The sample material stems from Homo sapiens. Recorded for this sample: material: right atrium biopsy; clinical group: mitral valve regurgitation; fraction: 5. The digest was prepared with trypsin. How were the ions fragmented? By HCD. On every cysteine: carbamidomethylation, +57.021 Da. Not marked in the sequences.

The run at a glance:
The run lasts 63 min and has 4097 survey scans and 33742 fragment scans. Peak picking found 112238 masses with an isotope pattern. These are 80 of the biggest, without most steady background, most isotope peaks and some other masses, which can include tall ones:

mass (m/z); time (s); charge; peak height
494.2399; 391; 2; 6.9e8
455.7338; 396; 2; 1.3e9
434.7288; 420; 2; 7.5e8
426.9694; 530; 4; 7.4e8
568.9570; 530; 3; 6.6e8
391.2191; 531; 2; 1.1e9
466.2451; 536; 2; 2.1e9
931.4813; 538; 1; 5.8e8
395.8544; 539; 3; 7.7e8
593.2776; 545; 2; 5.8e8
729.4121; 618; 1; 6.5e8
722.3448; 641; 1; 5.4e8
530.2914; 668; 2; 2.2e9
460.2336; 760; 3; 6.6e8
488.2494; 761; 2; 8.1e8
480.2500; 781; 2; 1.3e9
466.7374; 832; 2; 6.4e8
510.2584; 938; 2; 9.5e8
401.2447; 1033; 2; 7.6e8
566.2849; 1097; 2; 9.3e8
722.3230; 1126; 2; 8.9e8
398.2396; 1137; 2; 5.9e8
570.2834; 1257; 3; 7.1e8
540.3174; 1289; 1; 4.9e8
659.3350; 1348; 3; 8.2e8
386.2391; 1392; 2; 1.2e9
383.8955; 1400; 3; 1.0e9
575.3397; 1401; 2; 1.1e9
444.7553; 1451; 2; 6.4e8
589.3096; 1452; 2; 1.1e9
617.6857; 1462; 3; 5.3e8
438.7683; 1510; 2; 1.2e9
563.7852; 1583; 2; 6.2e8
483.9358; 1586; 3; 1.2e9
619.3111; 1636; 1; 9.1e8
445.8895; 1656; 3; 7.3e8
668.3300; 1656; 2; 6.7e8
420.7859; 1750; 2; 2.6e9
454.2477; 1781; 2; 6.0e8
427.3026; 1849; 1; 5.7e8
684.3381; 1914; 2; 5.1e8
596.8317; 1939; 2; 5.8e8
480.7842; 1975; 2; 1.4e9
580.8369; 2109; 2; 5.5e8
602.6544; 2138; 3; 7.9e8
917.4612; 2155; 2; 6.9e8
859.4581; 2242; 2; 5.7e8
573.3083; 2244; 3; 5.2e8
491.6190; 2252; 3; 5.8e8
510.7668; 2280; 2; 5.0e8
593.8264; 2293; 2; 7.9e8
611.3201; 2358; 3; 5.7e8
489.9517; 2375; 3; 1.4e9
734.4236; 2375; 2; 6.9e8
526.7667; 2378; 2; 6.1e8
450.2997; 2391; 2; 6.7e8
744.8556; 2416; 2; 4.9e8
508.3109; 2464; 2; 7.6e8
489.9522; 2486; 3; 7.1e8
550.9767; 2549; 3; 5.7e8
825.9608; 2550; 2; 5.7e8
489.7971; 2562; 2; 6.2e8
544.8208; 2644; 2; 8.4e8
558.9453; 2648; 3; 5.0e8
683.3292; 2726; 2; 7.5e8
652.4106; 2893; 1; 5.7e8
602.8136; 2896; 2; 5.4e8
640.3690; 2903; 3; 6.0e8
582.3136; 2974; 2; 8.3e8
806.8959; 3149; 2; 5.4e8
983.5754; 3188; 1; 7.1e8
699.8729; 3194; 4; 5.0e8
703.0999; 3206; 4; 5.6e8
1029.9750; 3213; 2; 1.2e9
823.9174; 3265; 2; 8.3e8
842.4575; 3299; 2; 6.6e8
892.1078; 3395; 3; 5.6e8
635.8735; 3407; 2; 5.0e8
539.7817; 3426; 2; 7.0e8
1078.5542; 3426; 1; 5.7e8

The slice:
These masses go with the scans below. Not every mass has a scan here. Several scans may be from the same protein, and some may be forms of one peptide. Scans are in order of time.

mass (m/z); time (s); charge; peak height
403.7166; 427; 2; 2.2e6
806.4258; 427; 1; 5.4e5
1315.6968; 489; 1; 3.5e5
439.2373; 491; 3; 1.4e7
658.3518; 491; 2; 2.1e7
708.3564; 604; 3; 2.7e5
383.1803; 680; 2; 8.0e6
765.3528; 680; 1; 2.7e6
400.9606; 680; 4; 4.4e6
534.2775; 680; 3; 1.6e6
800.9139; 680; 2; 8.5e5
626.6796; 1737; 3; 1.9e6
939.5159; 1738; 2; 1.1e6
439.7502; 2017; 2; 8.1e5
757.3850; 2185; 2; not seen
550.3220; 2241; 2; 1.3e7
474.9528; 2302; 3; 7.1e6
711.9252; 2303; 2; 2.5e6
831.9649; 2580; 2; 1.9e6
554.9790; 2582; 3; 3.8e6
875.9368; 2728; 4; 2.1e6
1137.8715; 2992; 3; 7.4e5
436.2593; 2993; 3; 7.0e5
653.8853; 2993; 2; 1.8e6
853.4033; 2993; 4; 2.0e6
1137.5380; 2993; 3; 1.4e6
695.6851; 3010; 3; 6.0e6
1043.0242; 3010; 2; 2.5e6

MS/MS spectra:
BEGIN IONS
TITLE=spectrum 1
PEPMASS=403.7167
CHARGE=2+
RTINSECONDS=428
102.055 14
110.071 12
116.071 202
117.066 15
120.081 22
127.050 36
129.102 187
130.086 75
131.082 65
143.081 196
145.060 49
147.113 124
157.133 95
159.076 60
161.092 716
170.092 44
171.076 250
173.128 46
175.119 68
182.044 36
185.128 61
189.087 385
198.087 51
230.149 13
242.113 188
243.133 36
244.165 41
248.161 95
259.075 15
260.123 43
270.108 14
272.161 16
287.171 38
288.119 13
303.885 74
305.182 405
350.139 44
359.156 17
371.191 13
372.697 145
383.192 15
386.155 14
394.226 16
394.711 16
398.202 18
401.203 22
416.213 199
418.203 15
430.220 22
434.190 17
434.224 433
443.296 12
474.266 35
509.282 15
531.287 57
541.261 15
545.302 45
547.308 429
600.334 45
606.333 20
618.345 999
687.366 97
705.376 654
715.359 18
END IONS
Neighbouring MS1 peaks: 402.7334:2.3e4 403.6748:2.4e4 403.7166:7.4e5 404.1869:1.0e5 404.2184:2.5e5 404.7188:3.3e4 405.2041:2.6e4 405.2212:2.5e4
Proposed peptide: TSAIEGTK - 99%
Source protein: Caldesmon (CALD1, Q05682)
Fragment annotation:
618.345: y(6)
161.092: a(2)
705.376: y(7)
434.224: y(4)
547.308: y(5)
305.182: y(3)
189.087: b(2)
171.076: b(2)-H2O
416.213: y(4)-H2O
242.113: b(3)-H2O
129.102: y(1)-H2O
147.113: y(1)
687.366: y(7)-H2O
248.161: y(2)
157.133: internal AI-CO
130.086: y(1)-NH3
131.082: internal SA-CO
185.128: internal AI
159.076: internal SA
600.334: y(6)-H2O
260.123: b(3)
287.171: y(3)-H2O
243.133: internal IE
401.203: internal SAIE
272.161: internal SAI
394.711: precursor-H2O++
541.261: b(6)-H2O
270.108: internal EGT-H2O
102.055: Imm-E
288.119: internal EGT
230.149: y(2)-H2O
371.191: internal AIEG

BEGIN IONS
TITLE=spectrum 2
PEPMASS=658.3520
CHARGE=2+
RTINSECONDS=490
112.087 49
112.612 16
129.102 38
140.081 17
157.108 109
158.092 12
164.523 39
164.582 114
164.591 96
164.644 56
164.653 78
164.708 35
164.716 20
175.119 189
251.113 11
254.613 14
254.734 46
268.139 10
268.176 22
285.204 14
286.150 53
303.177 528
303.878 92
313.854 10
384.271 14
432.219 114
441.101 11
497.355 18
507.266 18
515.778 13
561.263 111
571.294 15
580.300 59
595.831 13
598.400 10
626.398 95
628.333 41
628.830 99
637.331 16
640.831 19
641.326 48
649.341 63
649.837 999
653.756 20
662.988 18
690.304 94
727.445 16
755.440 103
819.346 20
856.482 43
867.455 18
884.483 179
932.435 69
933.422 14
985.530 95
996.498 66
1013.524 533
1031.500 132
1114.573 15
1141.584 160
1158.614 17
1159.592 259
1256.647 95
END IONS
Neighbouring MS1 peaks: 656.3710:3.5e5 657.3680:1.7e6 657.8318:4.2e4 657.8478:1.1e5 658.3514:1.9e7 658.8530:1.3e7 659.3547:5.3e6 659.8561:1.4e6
Proposed peptide: RKVLEEEEQR - 99%
Source protein: Caldesmon (CALD1, Q05682)
Fragment annotation:
649.837: precursor-NH3++
1013.524: b(8)
303.177: y(2)
1159.592: y(9)
175.119: y(1)
884.483: b(7)
1141.584: b(9)
1031.500: y(8)
432.219: y(3)
561.263: y(4)
157.108: y(1)-H2O
755.440: b(6)
985.530: a(8)
626.398: b(5)
690.304: y(5)
932.435: y(7)
996.498: b(8)-NH3
649.341: precursor-H2O++
580.300: y(9)++
286.150: y(2)-NH3
112.087: Imm-R-NH3
856.482: a(7)
268.176: b(2)-NH3
819.346: y(6)
507.266: b(8)++
497.355: b(4)
867.455: b(7)-NH3
727.445: a(6)
571.294: b(9)++
384.271: b(3)
285.204: b(2)
158.092: y(1)-NH3
598.400: a(5)

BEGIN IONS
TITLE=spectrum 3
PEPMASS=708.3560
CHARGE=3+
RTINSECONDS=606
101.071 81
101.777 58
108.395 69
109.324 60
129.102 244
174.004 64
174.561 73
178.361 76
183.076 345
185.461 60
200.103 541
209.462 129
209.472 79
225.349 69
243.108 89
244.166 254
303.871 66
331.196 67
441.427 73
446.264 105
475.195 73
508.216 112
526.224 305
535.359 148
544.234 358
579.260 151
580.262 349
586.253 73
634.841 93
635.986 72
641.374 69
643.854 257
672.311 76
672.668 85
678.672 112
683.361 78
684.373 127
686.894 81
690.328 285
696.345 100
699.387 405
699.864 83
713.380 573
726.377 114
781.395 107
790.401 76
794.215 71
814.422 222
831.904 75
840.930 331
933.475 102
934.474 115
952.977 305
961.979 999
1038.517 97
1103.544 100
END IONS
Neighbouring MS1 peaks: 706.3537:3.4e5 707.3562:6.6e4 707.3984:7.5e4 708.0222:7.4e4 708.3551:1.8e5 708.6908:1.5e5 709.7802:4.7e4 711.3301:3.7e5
Proposed peptide: AQGGQTQSPTKSHTPSPTSPK picked at isotope +1 - 99%
Source protein: Adenylyl cyclase-associated protein 2 (CAP2, P40123)
Fragment annotation:
961.979: y(19)++
713.380: y(7)
200.103: b(2)
183.076: b(2)-NH3
840.930: y(16)++
952.977: y(19)-H2O++
526.224: b(6)-NH3
244.166: y(2)
129.102: y(1)-H2O
814.422: y(8)
726.377: y(14)++
781.395: y(15)-H2O++
933.475: y(18)++
696.345: y(7)-NH3
1038.517: y(10)
243.108: internal QGG
101.071: Imm-Q
790.401: y(15)++
331.196: y(3)

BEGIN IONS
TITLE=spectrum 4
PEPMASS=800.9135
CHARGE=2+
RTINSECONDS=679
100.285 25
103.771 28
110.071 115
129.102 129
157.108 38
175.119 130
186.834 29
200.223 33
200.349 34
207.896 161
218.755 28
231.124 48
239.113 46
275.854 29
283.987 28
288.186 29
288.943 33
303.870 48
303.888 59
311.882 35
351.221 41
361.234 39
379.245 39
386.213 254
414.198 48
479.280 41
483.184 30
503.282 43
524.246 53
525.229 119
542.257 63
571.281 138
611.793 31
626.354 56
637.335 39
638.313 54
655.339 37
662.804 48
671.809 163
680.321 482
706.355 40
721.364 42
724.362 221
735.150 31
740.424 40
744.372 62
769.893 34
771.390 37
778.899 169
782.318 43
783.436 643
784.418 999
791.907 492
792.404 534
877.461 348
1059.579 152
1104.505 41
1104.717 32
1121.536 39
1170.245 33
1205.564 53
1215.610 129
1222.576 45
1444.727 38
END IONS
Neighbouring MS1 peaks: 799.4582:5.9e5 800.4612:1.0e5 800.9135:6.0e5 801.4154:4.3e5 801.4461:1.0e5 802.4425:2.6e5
Proposed peptide: LKHTEN(+0.98)TFSRPGGR - 99%
Source protein: Caldesmon (CALD1, Q05682)
Fragment annotation:
792.404: precursor-NH3++
791.907: precursor-H2O++
680.321: y(12)++
877.461: y(8)
386.213: y(4)
724.362: b(6)
671.809: y(12)-NH3++
175.119: y(1)
1215.610: b(10)
110.071: Imm-H
744.372: y(13)++
1205.564: y(11)-NH3
239.113: internal HT
1222.576: y(11)
1104.505: y(10)-NH3
706.355: b(6)-H2O
361.234: b(3)-H2O
1121.536: y(10)
379.245: b(3)
157.108: y(1)-H2O
611.793: y(11)++
483.184: internal HTEN(+0.98)

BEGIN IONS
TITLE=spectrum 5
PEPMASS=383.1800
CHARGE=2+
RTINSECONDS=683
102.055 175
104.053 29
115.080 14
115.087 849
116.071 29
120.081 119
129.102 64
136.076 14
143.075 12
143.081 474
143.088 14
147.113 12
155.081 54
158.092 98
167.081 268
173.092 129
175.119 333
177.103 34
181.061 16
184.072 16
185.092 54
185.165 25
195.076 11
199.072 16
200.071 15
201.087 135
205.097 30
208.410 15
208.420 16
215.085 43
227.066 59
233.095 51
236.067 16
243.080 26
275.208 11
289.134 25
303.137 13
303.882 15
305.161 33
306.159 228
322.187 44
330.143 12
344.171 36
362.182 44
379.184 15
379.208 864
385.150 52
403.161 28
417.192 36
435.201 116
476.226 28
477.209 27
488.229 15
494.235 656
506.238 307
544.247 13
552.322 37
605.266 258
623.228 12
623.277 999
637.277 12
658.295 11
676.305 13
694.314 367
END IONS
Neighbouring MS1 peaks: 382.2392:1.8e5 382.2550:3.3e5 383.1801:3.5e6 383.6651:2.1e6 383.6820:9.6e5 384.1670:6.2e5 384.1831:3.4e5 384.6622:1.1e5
Proposed peptide: AAEDGFR - 99%
Source protein: Protein kinase C and casein kinase substrate in neurons protein 3 (PACSIN3, Q9UKS6)
Fragment annotation:
623.277: y(5)
379.208: y(3)
115.087: a(2)
494.235: y(4)
143.081: b(2)
694.314: y(6)
175.119: y(1)
605.266: y(5)-H2O
102.055: Imm-E
201.087: internal AE
173.092: internal AE-CO
120.081: Imm-F
158.092: y(1)-NH3
322.187: y(2)
362.182: y(3)-NH3
177.103: internal GF-CO
305.161: y(2)-NH3
205.097: internal GF
476.226: y(4)-H2O
477.209: y(4)-NH3
303.137: y(5)-H2O++
676.305: y(6)-H2O

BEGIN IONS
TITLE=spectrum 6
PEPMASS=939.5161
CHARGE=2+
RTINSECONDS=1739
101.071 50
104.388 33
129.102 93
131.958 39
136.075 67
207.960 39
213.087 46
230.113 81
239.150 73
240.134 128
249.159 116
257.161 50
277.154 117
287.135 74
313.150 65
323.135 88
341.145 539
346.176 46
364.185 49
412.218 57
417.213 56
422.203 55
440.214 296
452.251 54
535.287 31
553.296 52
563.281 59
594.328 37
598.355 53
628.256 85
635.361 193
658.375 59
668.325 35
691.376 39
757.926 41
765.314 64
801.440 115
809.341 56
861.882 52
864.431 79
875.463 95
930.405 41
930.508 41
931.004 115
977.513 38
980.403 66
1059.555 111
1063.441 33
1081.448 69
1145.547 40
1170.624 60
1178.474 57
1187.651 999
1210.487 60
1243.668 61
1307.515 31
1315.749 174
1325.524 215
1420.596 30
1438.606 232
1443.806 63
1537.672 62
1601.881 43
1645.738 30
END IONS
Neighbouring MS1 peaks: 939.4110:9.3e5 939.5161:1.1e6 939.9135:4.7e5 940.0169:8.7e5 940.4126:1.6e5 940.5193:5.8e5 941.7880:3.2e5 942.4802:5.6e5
Proposed peptide: YLSAQKPLLNDGQFRK - 99%
Source protein: Carnitine O-palmitoyltransferase 2, mitochondrial (CPT2, P23786)
Fragment annotation:
1187.651: y(10)
635.361: y(5)
1315.749: y(11)
277.154: b(2)
249.159: a(2)
801.440: y(14)++
931.004: precursor-NH3++
129.102: y(1)-H2O
864.431: y(7)
287.135: internal SAQ
136.075: Imm-Y
1443.806: y(12)
1243.668: b(11)
1170.624: y(10)-NH3
563.281: b(5)
658.375: y(11)++
417.213: b(4)-H2O
553.296: internal PLLND
101.071: Imm-Q
257.161: internal QK
364.185: b(3)
346.176: b(3)-H2O
1601.881: y(14)
757.926: y(13)++
930.508: precursor-H2O++
691.376: b(6)
977.513: y(8)
594.328: y(10)++
535.287: a(5)

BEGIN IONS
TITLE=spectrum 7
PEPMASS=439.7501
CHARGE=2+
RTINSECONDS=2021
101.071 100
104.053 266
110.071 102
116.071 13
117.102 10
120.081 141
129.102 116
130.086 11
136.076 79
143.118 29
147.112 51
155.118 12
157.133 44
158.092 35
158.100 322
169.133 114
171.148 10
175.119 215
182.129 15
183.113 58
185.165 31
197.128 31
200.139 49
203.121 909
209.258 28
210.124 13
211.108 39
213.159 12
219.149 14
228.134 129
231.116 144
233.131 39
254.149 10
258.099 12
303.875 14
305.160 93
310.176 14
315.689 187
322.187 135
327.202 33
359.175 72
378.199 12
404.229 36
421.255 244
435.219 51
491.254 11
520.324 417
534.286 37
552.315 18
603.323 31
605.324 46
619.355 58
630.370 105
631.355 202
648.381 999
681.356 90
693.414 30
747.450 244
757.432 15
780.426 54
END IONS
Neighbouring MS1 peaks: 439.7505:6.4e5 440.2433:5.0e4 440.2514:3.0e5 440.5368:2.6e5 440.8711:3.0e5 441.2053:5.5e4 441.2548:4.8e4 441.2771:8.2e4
Proposed peptide: MVQVVFR - 99%
Source protein: Lysophosphatidic acid phosphatase type 6 (ACP6, Q9NPH0)
Fragment annotation:
648.381: y(5)
203.121: a(2)
520.324: y(4)
104.053: Imm-M
421.255: y(3)
747.450: y(6)
175.119: y(1)
631.355: y(5)-NH3
231.116: b(2)
120.081: Imm-F
322.187: y(2)
228.134: internal VQ
101.071: Imm-Q
305.160: y(2)-NH3
359.175: b(3)
200.139: internal VQ-CO
404.229: y(3)-NH3
158.092: y(1)-NH3
327.202: internal VQV

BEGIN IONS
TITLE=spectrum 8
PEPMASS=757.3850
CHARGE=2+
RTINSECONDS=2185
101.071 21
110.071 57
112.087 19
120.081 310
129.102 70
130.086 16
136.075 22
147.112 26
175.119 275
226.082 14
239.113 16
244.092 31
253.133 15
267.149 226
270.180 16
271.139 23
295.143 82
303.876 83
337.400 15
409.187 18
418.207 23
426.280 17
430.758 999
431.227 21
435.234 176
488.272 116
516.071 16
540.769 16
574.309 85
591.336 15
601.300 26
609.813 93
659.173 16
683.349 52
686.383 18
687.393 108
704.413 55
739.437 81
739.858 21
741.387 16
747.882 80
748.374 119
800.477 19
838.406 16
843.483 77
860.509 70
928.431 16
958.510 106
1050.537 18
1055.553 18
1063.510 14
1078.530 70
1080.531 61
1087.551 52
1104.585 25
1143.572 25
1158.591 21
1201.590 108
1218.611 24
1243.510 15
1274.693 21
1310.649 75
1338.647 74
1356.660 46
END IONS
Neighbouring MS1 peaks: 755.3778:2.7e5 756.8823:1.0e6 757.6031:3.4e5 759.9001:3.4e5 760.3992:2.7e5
Proposed peptide: no confident match

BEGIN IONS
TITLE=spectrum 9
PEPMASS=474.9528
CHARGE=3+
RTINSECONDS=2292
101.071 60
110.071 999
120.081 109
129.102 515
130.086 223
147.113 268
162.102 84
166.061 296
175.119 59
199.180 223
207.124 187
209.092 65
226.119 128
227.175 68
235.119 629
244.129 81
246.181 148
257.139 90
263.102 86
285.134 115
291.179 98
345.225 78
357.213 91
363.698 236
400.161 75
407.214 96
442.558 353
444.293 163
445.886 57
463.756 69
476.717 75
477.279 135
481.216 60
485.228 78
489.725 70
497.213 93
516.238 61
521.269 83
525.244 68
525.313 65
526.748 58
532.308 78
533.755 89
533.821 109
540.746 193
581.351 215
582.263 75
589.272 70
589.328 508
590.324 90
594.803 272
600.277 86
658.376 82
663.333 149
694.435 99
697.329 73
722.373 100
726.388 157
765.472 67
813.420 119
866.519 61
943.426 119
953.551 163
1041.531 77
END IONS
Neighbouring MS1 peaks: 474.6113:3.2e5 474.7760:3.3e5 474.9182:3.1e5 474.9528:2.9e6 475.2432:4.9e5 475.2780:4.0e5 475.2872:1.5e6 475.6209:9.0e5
Proposed peptide: DKLLSTALHVAVR - 99%
Source protein: Ankyrin repeat domain-containing protein 1 (ANKRD1, Q15327)
Fragment annotation:
110.071: Imm-H
581.351: y(5)
444.293: y(4)
953.551: y(9)
477.279: y(9)++
226.119: b(2)-H2O
533.821: y(10)++
694.435: y(6)
291.179: y(5)++
357.213: b(3)
658.376: b(6)
244.129: b(2)
345.225: y(3)
765.472: y(7)
525.313: y(10)-NH3++
866.519: y(8)
175.119: y(1)

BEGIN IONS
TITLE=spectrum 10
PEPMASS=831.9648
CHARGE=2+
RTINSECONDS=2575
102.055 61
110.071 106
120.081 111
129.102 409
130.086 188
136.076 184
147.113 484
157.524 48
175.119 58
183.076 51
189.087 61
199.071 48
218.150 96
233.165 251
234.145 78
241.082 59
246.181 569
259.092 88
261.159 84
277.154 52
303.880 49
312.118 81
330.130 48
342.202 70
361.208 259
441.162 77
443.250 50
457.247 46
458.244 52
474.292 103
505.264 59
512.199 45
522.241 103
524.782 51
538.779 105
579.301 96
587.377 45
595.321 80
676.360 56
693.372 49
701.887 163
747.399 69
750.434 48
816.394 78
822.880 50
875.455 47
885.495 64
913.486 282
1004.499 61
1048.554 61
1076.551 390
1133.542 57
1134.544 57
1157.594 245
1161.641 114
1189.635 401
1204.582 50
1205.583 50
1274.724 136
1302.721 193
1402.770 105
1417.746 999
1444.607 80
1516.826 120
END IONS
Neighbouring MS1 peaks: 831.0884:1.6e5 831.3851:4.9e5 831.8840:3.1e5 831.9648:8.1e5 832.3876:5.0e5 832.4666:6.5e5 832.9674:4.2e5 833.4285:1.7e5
Proposed peptide: FIPRENGVYLIDVK - 99%
Source protein: Filamin-A (FLNA, P21333)
Fragment annotation:
1417.746: b(12)
246.181: y(2)
147.113: y(1)
129.102: y(1)-H2O
1189.635: b(10)
1076.551: b(9)
913.486: b(8)
361.208: y(3)
233.165: a(2)
1302.721: b(11)
130.086: y(1)-NH3
136.076: Imm-Y
701.887: y(12)++
1274.724: a(11)
1516.826: b(13)
1161.641: a(10)
120.081: Imm-F
538.779: b(9)++
1402.770: y(12)
474.292: y(4)
261.159: b(2)
595.321: b(10)++
342.202: internal LID
885.495: a(8)
1048.554: a(9)
102.055: Imm-E
505.264: internal YLID
277.154: internal YL
693.372: y(12)-NH3++
750.434: y(6)
457.247: b(8)++
587.377: y(5)

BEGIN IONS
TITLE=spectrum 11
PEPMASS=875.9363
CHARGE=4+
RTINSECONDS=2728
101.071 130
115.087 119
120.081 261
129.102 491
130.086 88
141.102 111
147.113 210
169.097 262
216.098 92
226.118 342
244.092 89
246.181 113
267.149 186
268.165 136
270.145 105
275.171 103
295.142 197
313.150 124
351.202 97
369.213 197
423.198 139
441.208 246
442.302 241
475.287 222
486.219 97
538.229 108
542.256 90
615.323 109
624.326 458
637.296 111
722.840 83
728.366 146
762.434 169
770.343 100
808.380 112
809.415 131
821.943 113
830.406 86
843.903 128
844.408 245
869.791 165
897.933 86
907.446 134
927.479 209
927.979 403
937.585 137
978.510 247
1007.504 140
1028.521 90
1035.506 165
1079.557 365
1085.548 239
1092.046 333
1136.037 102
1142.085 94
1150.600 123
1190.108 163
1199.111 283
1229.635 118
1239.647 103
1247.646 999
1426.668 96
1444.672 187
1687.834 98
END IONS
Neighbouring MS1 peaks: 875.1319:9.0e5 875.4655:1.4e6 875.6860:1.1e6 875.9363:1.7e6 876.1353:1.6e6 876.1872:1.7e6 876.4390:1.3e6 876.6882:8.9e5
Proposed peptide: FFNEVFKDSTQTPAVTPQSQPATTDSTVTVQK picked at isotope +1 - 90%
Source protein: Carnitine O-palmitoyltransferase 2, mitochondrial (CPT2, P23786)
Fragment annotation:
1247.646: y(12)
129.102: y(1)-H2O
624.326: y(12)++
1079.557: y(10)
226.118: internal PQ
169.097: internal PA
120.081: Imm-F
978.510: y(9)
441.208: internal PQSQ
475.287: y(4)
147.113: y(1)
369.213: internal TPAV
295.142: b(2)
1444.672: b(12)
267.149: a(2)
762.434: y(7)
268.165: internal PAV
101.071: Imm-Q
313.150: internal PQS
1150.600: y(11)
1229.635: y(12)-H2O
141.102: internal PA-CO
637.296: b(5)
615.323: y(12)-H2O++
538.229: b(4)
270.145: internal TPA
275.171: y(2)
1687.834: y(16)
486.219: internal PATTD
1426.668: b(12)-H2O
216.098: internal QS
1028.521: y(20)++
244.092: internal NE
130.086: y(1)-NH3
897.933: b(16)-H2O++
722.840: b(12)++

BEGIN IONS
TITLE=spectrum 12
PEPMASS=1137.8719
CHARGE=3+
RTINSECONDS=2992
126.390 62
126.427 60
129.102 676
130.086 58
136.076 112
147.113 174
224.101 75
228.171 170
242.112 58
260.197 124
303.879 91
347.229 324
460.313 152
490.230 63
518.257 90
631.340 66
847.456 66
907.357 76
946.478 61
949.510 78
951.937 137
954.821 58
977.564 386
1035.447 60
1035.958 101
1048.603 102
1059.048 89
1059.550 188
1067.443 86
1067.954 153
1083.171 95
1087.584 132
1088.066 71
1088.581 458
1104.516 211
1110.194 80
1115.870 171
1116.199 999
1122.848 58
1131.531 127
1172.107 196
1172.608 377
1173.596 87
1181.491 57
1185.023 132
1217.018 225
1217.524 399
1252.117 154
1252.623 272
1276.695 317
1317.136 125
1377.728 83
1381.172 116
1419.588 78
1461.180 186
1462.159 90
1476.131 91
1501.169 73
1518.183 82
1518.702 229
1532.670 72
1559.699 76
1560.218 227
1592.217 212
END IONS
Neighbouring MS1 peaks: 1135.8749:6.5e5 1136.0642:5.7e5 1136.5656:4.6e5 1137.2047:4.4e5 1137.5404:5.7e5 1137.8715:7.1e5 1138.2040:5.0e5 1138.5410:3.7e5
Proposed peptide: VKM(+15.99)DCQECPEGYRVTYTPMAPGSYLISIK picked at isotope +2 - 90% or VKM(+15.99)DCQ(+0.98)ECPEGYRVTYTPMAPGSYLISIK picked at isotope +1 - 5%
The 1 Da shift has two readings: isotope or deamidation.
Source protein: Filamin-A (FLNA, P21333)
Fragment annotation for the first candidate:
1116.199: precursor-CH4SO+++ isotope
129.102: y(1)-H2O
1217.524: b(20)++ isotope
977.564: y(9)
1172.608: y(21)++ isotope
347.229: y(3)
1276.695: y(12)
1252.623: y(22)++ isotope
1217.018: b(20)++
1172.107: y(21)++
1059.550: y(19)++ isotope
147.113: y(1)
1115.870: precursor-CH4SO+++
228.171: b(2)
1252.117: y(22)++
460.313: y(4)
1131.531: precursor-NH3+++
260.197: y(2)
136.076: Imm-Y
1048.603: y(10)
518.257: internal PGSYL
1059.048: y(19)++
1067.443: b(17)++
1377.728: y(13)
1518.183: y(26)++
907.357: b(7)
224.101: internal PGS-H2O
631.340: internal PGSYLI
490.230: b(4)
130.086: y(1)-NH3
242.112: internal PGS
1181.491: b(19)++

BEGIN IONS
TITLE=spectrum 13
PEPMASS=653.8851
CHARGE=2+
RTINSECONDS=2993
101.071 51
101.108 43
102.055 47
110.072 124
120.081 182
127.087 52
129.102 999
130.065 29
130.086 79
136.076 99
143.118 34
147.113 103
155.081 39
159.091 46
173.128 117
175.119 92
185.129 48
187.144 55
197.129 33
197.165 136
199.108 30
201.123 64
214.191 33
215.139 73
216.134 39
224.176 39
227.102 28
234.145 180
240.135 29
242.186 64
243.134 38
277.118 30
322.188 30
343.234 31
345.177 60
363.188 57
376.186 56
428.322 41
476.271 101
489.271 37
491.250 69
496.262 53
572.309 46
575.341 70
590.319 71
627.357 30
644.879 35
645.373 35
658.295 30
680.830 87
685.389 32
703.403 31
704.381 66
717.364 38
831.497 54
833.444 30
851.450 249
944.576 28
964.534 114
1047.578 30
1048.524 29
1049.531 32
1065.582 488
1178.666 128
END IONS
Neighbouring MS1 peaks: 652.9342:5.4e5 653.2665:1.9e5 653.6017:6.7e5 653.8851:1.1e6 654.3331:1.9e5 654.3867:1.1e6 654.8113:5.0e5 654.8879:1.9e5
Proposed peptide: KITIFEVLESK - 99%
Source protein: Bone morphogenetic protein 10 (BMP10, O95393)
Fragment annotation:
129.102: y(1)-H2O
1065.582: y(9)
851.450: y(7)
120.081: Imm-F
234.145: y(2)
1178.666: y(10)
964.534: y(8)
147.113: y(1)
476.271: y(4)
130.086: y(1)-NH3
215.139: internal IT
575.341: y(5)
491.250: internal TIFE
704.381: y(6)
242.186: b(2)
345.177: y(3)-H2O
363.188: y(3)
376.186: internal FEV
187.144: internal IT-CO
831.497: b(7)
102.055: Imm-E
101.108: a(1)
224.176: b(2)-H2O
216.134: y(2)-H2O
243.134: internal LE
489.271: internal IFEV
645.373: precursor-NH3++
644.879: precursor-H2O++
197.129: internal IT-H2O
214.191: a(2)
343.234: b(3)
277.118: internal FE
833.444: y(7)-H2O
1047.578: y(9)-H2O
944.576: b(8)

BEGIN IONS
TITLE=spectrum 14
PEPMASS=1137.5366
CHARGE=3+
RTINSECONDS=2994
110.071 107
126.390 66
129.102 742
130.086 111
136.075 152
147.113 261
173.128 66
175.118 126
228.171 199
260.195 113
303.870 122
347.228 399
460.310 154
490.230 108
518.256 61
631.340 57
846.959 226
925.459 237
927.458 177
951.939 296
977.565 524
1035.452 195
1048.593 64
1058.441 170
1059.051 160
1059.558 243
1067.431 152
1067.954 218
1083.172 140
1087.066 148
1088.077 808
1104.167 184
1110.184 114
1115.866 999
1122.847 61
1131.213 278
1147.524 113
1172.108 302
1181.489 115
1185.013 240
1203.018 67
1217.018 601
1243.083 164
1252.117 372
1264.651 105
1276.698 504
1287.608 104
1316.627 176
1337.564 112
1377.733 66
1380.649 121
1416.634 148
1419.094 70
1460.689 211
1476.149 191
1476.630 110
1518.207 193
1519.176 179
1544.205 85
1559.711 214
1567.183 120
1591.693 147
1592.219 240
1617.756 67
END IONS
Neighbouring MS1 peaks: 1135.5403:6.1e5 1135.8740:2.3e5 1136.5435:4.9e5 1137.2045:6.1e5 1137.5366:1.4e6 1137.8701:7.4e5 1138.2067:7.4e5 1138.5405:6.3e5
Proposed peptide: VKM(+15.99)DCQECPEGYRVTYTPMAPGSYLISIK picked at isotope +1 - 99%
Source protein: Filamin-A (FLNA, P21333)
Fragment annotation:
1115.866: precursor-CH4SO+++
129.102: y(1)-H2O
1217.018: b(20)++
977.565: y(9)
1276.698: y(12)
347.228: y(3)
1252.117: y(22)++
1172.108: y(21)++
1131.213: precursor-H2O+++
147.113: y(1)
1059.558: y(19)++ isotope
1559.711: y(27)-CH4SO++
1460.689: y(25)++
228.171: b(2)
1518.207: y(26)++
1104.167: y(28)+++
1316.627: y(23)++
1058.441: b(17)-H2O++
1059.051: y(19)++
460.310: y(4)
136.075: Imm-Y
1067.431: b(17)++
1591.693: y(27)++
1380.649: y(24)++
1567.183: b(27)-NH3++
1181.489: b(19)++
260.195: y(2)
1337.564: b(23)++
130.086: y(1)-NH3
490.230: b(4)
1419.094: b(24)++
1377.733: y(13)
1048.593: y(10)
518.256: internal PGSYL
631.340: internal PGSYLI

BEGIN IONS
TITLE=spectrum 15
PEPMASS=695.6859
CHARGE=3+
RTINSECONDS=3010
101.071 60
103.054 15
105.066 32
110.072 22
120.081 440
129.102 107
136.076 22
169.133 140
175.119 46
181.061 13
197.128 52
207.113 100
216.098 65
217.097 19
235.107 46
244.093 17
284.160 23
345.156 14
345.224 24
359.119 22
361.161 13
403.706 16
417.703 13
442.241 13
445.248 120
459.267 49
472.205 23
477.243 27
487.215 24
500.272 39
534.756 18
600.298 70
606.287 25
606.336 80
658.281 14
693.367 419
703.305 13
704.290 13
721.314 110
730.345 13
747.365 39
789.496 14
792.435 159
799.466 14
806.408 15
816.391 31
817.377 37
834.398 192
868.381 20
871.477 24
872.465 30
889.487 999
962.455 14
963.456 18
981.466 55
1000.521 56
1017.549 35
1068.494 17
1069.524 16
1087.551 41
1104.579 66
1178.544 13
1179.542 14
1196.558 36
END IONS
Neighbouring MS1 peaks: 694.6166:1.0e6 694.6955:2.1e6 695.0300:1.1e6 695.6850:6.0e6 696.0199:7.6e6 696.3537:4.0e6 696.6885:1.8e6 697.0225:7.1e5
Proposed peptide: SFKNEDLFSQPVSFNGLR - 99%
Source protein: Bone morphogenetic protein 10 (BMP10, O95393)
Fragment annotation:
889.487: y(8)
120.081: Imm-F
693.367: y(6)
834.398: b(7)
792.435: y(7)
169.133: internal PV-CO
445.248: y(8)++
721.314: b(6)
207.113: a(2)
606.336: y(5)
1104.579: y(10)
216.098: internal SQ
101.071: Imm-Q
1000.521: y(9)-NH3
981.466: b(8)
197.128: internal PV
459.267: y(4)
235.107: b(2)
175.119: y(1)
1087.551: y(10)-NH3
500.272: y(9)-H2O++
817.377: b(7)-NH3
1196.558: b(10)
1017.549: y(9)
816.391: b(7)-H2O
872.465: y(8)-NH3
477.243: b(4)
606.287: b(5)
487.215: internal KNED
871.477: y(8)-H2O
345.224: y(3)
472.205: internal NEDL
284.160: internal PVS
359.119: internal NED
217.097: b(2)-H2O
963.456: b(8)-H2O
534.756: b(9)++
1068.494: b(9)
244.093: internal NE
806.408: a(7)
1179.542: b(10)-H2O isotope
442.241: y(4)-NH3
703.305: b(6)-H2O
417.703: b(7)++
1178.544: b(10)-H2O
361.161: b(6)++
704.290: b(6)-NH3

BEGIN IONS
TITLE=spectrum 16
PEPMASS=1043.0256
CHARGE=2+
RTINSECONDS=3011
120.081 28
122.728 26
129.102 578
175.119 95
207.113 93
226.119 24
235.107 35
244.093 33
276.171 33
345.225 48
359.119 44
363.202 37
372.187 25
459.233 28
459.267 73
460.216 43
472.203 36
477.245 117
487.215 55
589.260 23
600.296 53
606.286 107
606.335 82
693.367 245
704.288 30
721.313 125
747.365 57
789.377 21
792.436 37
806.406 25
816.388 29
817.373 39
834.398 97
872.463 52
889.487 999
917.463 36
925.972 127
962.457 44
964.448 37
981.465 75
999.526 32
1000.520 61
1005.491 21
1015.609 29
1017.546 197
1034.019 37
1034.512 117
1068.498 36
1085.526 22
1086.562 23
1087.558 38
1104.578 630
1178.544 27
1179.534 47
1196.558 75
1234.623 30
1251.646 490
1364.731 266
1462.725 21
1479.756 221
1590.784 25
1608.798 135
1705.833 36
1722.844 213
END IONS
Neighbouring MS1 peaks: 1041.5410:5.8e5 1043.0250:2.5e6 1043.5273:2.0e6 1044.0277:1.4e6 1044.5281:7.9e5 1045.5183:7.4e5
The same neutral mass as scan 15, in a different charge state and at about the same time. The peaks in common include scan 15's y(3), y(4), y(5), y(6), y(7), y(8), y(9) and y(10).
Proposed peptide: SFKNEDLFSQPVSFNGLR - 99%
Source protein: Bone morphogenetic protein 10 (BMP10, O95393)
Fragment annotation:
889.487: y(8)
1104.578: y(10)
1251.646: y(11)
1364.731: y(12)
693.367: y(6)
1479.756: y(13)
1722.844: y(15)
1017.546: y(9)
1608.798: y(14)
925.972: y(16)++
721.313: b(6)
1034.512: precursor-NH3++
477.245: b(4)
606.286: b(5)
834.398: b(7)
175.119: y(1)
207.113: a(2)
606.335: y(5)
981.465: b(8)
1196.558: b(10)
459.267: y(4)
1000.520: y(9)-NH3
487.215: internal KNED
872.463: y(8)-NH3
345.225: y(3)
1179.534: b(10)-NH3
359.119: internal NED
460.216: b(4)-NH3
817.373: b(7)-NH3
1087.558: y(10)-NH3
792.436: y(7)
363.202: b(3)
1034.019: precursor-H2O++
964.448: b(8)-NH3
1068.498: b(9)
472.203: internal NEDL
917.463: y(16)-NH3++
235.107: b(2)
276.171: internal FK
244.093: internal NE
1234.623: y(11)-NH3
704.288: b(6)-NH3
816.388: b(7)-H2O
459.233: b(4)-H2O
120.081: Imm-F
1178.544: b(10)-H2O
372.187: internal KNE
1590.784: y(14)-H2O
806.406: a(7)
226.119: internal QP
1086.562: y(10)-H2O
589.260: b(5)-NH3
1462.725: y(13)-NH3

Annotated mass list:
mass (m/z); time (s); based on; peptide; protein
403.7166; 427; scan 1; TSAIEGTK; CALD1
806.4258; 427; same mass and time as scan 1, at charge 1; TSAIEGTK; CALD1
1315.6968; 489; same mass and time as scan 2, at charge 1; RKVLEEEEQR; CALD1
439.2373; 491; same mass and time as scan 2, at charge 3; RKVLEEEEQR; CALD1
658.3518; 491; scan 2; RKVLEEEEQR; CALD1
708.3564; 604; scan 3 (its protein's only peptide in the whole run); AQGGQTQSPTKSHTPSPTSPK picked at isotope +1; CAP2 (rests on one peptide)
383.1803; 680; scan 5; AAEDGFR; PACSIN3
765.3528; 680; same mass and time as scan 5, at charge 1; AAEDGFR; PACSIN3
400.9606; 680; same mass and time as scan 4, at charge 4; LKHTEN(+0.98)TFSRPGGR; CALD1
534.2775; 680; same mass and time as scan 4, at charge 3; LKHTEN(+0.98)TFSRPGGR; CALD1
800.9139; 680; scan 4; LKHTEN(+0.98)TFSRPGGR; CALD1
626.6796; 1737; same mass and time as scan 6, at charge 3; YLSAQKPLLNDGQFRK; CPT2
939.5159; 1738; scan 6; YLSAQKPLLNDGQFRK; CPT2
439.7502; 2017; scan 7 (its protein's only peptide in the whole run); MVQVVFR; ACP6 (rests on one peptide)
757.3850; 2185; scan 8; unknown; -
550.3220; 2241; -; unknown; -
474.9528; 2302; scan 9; DKLLSTALHVAVR; ANKRD1
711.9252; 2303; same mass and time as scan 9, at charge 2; DKLLSTALHVAVR; ANKRD1
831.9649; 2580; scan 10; FIPRENGVYLIDVK; FLNA
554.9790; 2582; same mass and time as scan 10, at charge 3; FIPRENGVYLIDVK; FLNA
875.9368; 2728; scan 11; FFNEVFKDSTQTPAVTPQSQPATTDSTVTVQK picked at isotope +1; CPT2
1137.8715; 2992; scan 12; VKM(+15.99)DCQECPEGYRVTYTPMAPGSYLISIK picked at isotope +2; FLNA
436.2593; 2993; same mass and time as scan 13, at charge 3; KITIFEVLESK; BMP10
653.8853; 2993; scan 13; KITIFEVLESK; BMP10
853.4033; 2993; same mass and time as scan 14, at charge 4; VKM(+15.99)DCQECPEGYRVTYTPMAPGSYLISIK picked at isotope +1; FLNA
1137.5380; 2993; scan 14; VKM(+15.99)DCQECPEGYRVTYTPMAPGSYLISIK picked at isotope +1; FLNA
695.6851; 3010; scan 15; SFKNEDLFSQPVSFNGLR; BMP10
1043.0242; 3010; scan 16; SFKNEDLFSQPVSFNGLR; BMP10

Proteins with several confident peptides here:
- Scans 1, 2 and 4: 3 peptides of Caldesmon (CALD1, Q05682). These scans cover residues 503-516, 576-585 and 683-690 of its 793 residues.
- Scans 6 and 11: 2 peptides of Carnitine O-palmitoyltransferase 2, mitochondrial (CPT2, P23786). These scans cover residues 64-79 and 383-414 of its 658 residues.
- Scans 10, 12 and 14: 2 peptides of Filamin-A (FLNA, P21333). These scans cover residues 2392-2405 and 2472-2500 of its 2647 residues.
- Scans 13, 15 and 16: 2 peptides of Bone morphogenetic protein 10 (BMP10, O95393). These scans cover residues 107-124 and 164-174 of its 424 residues.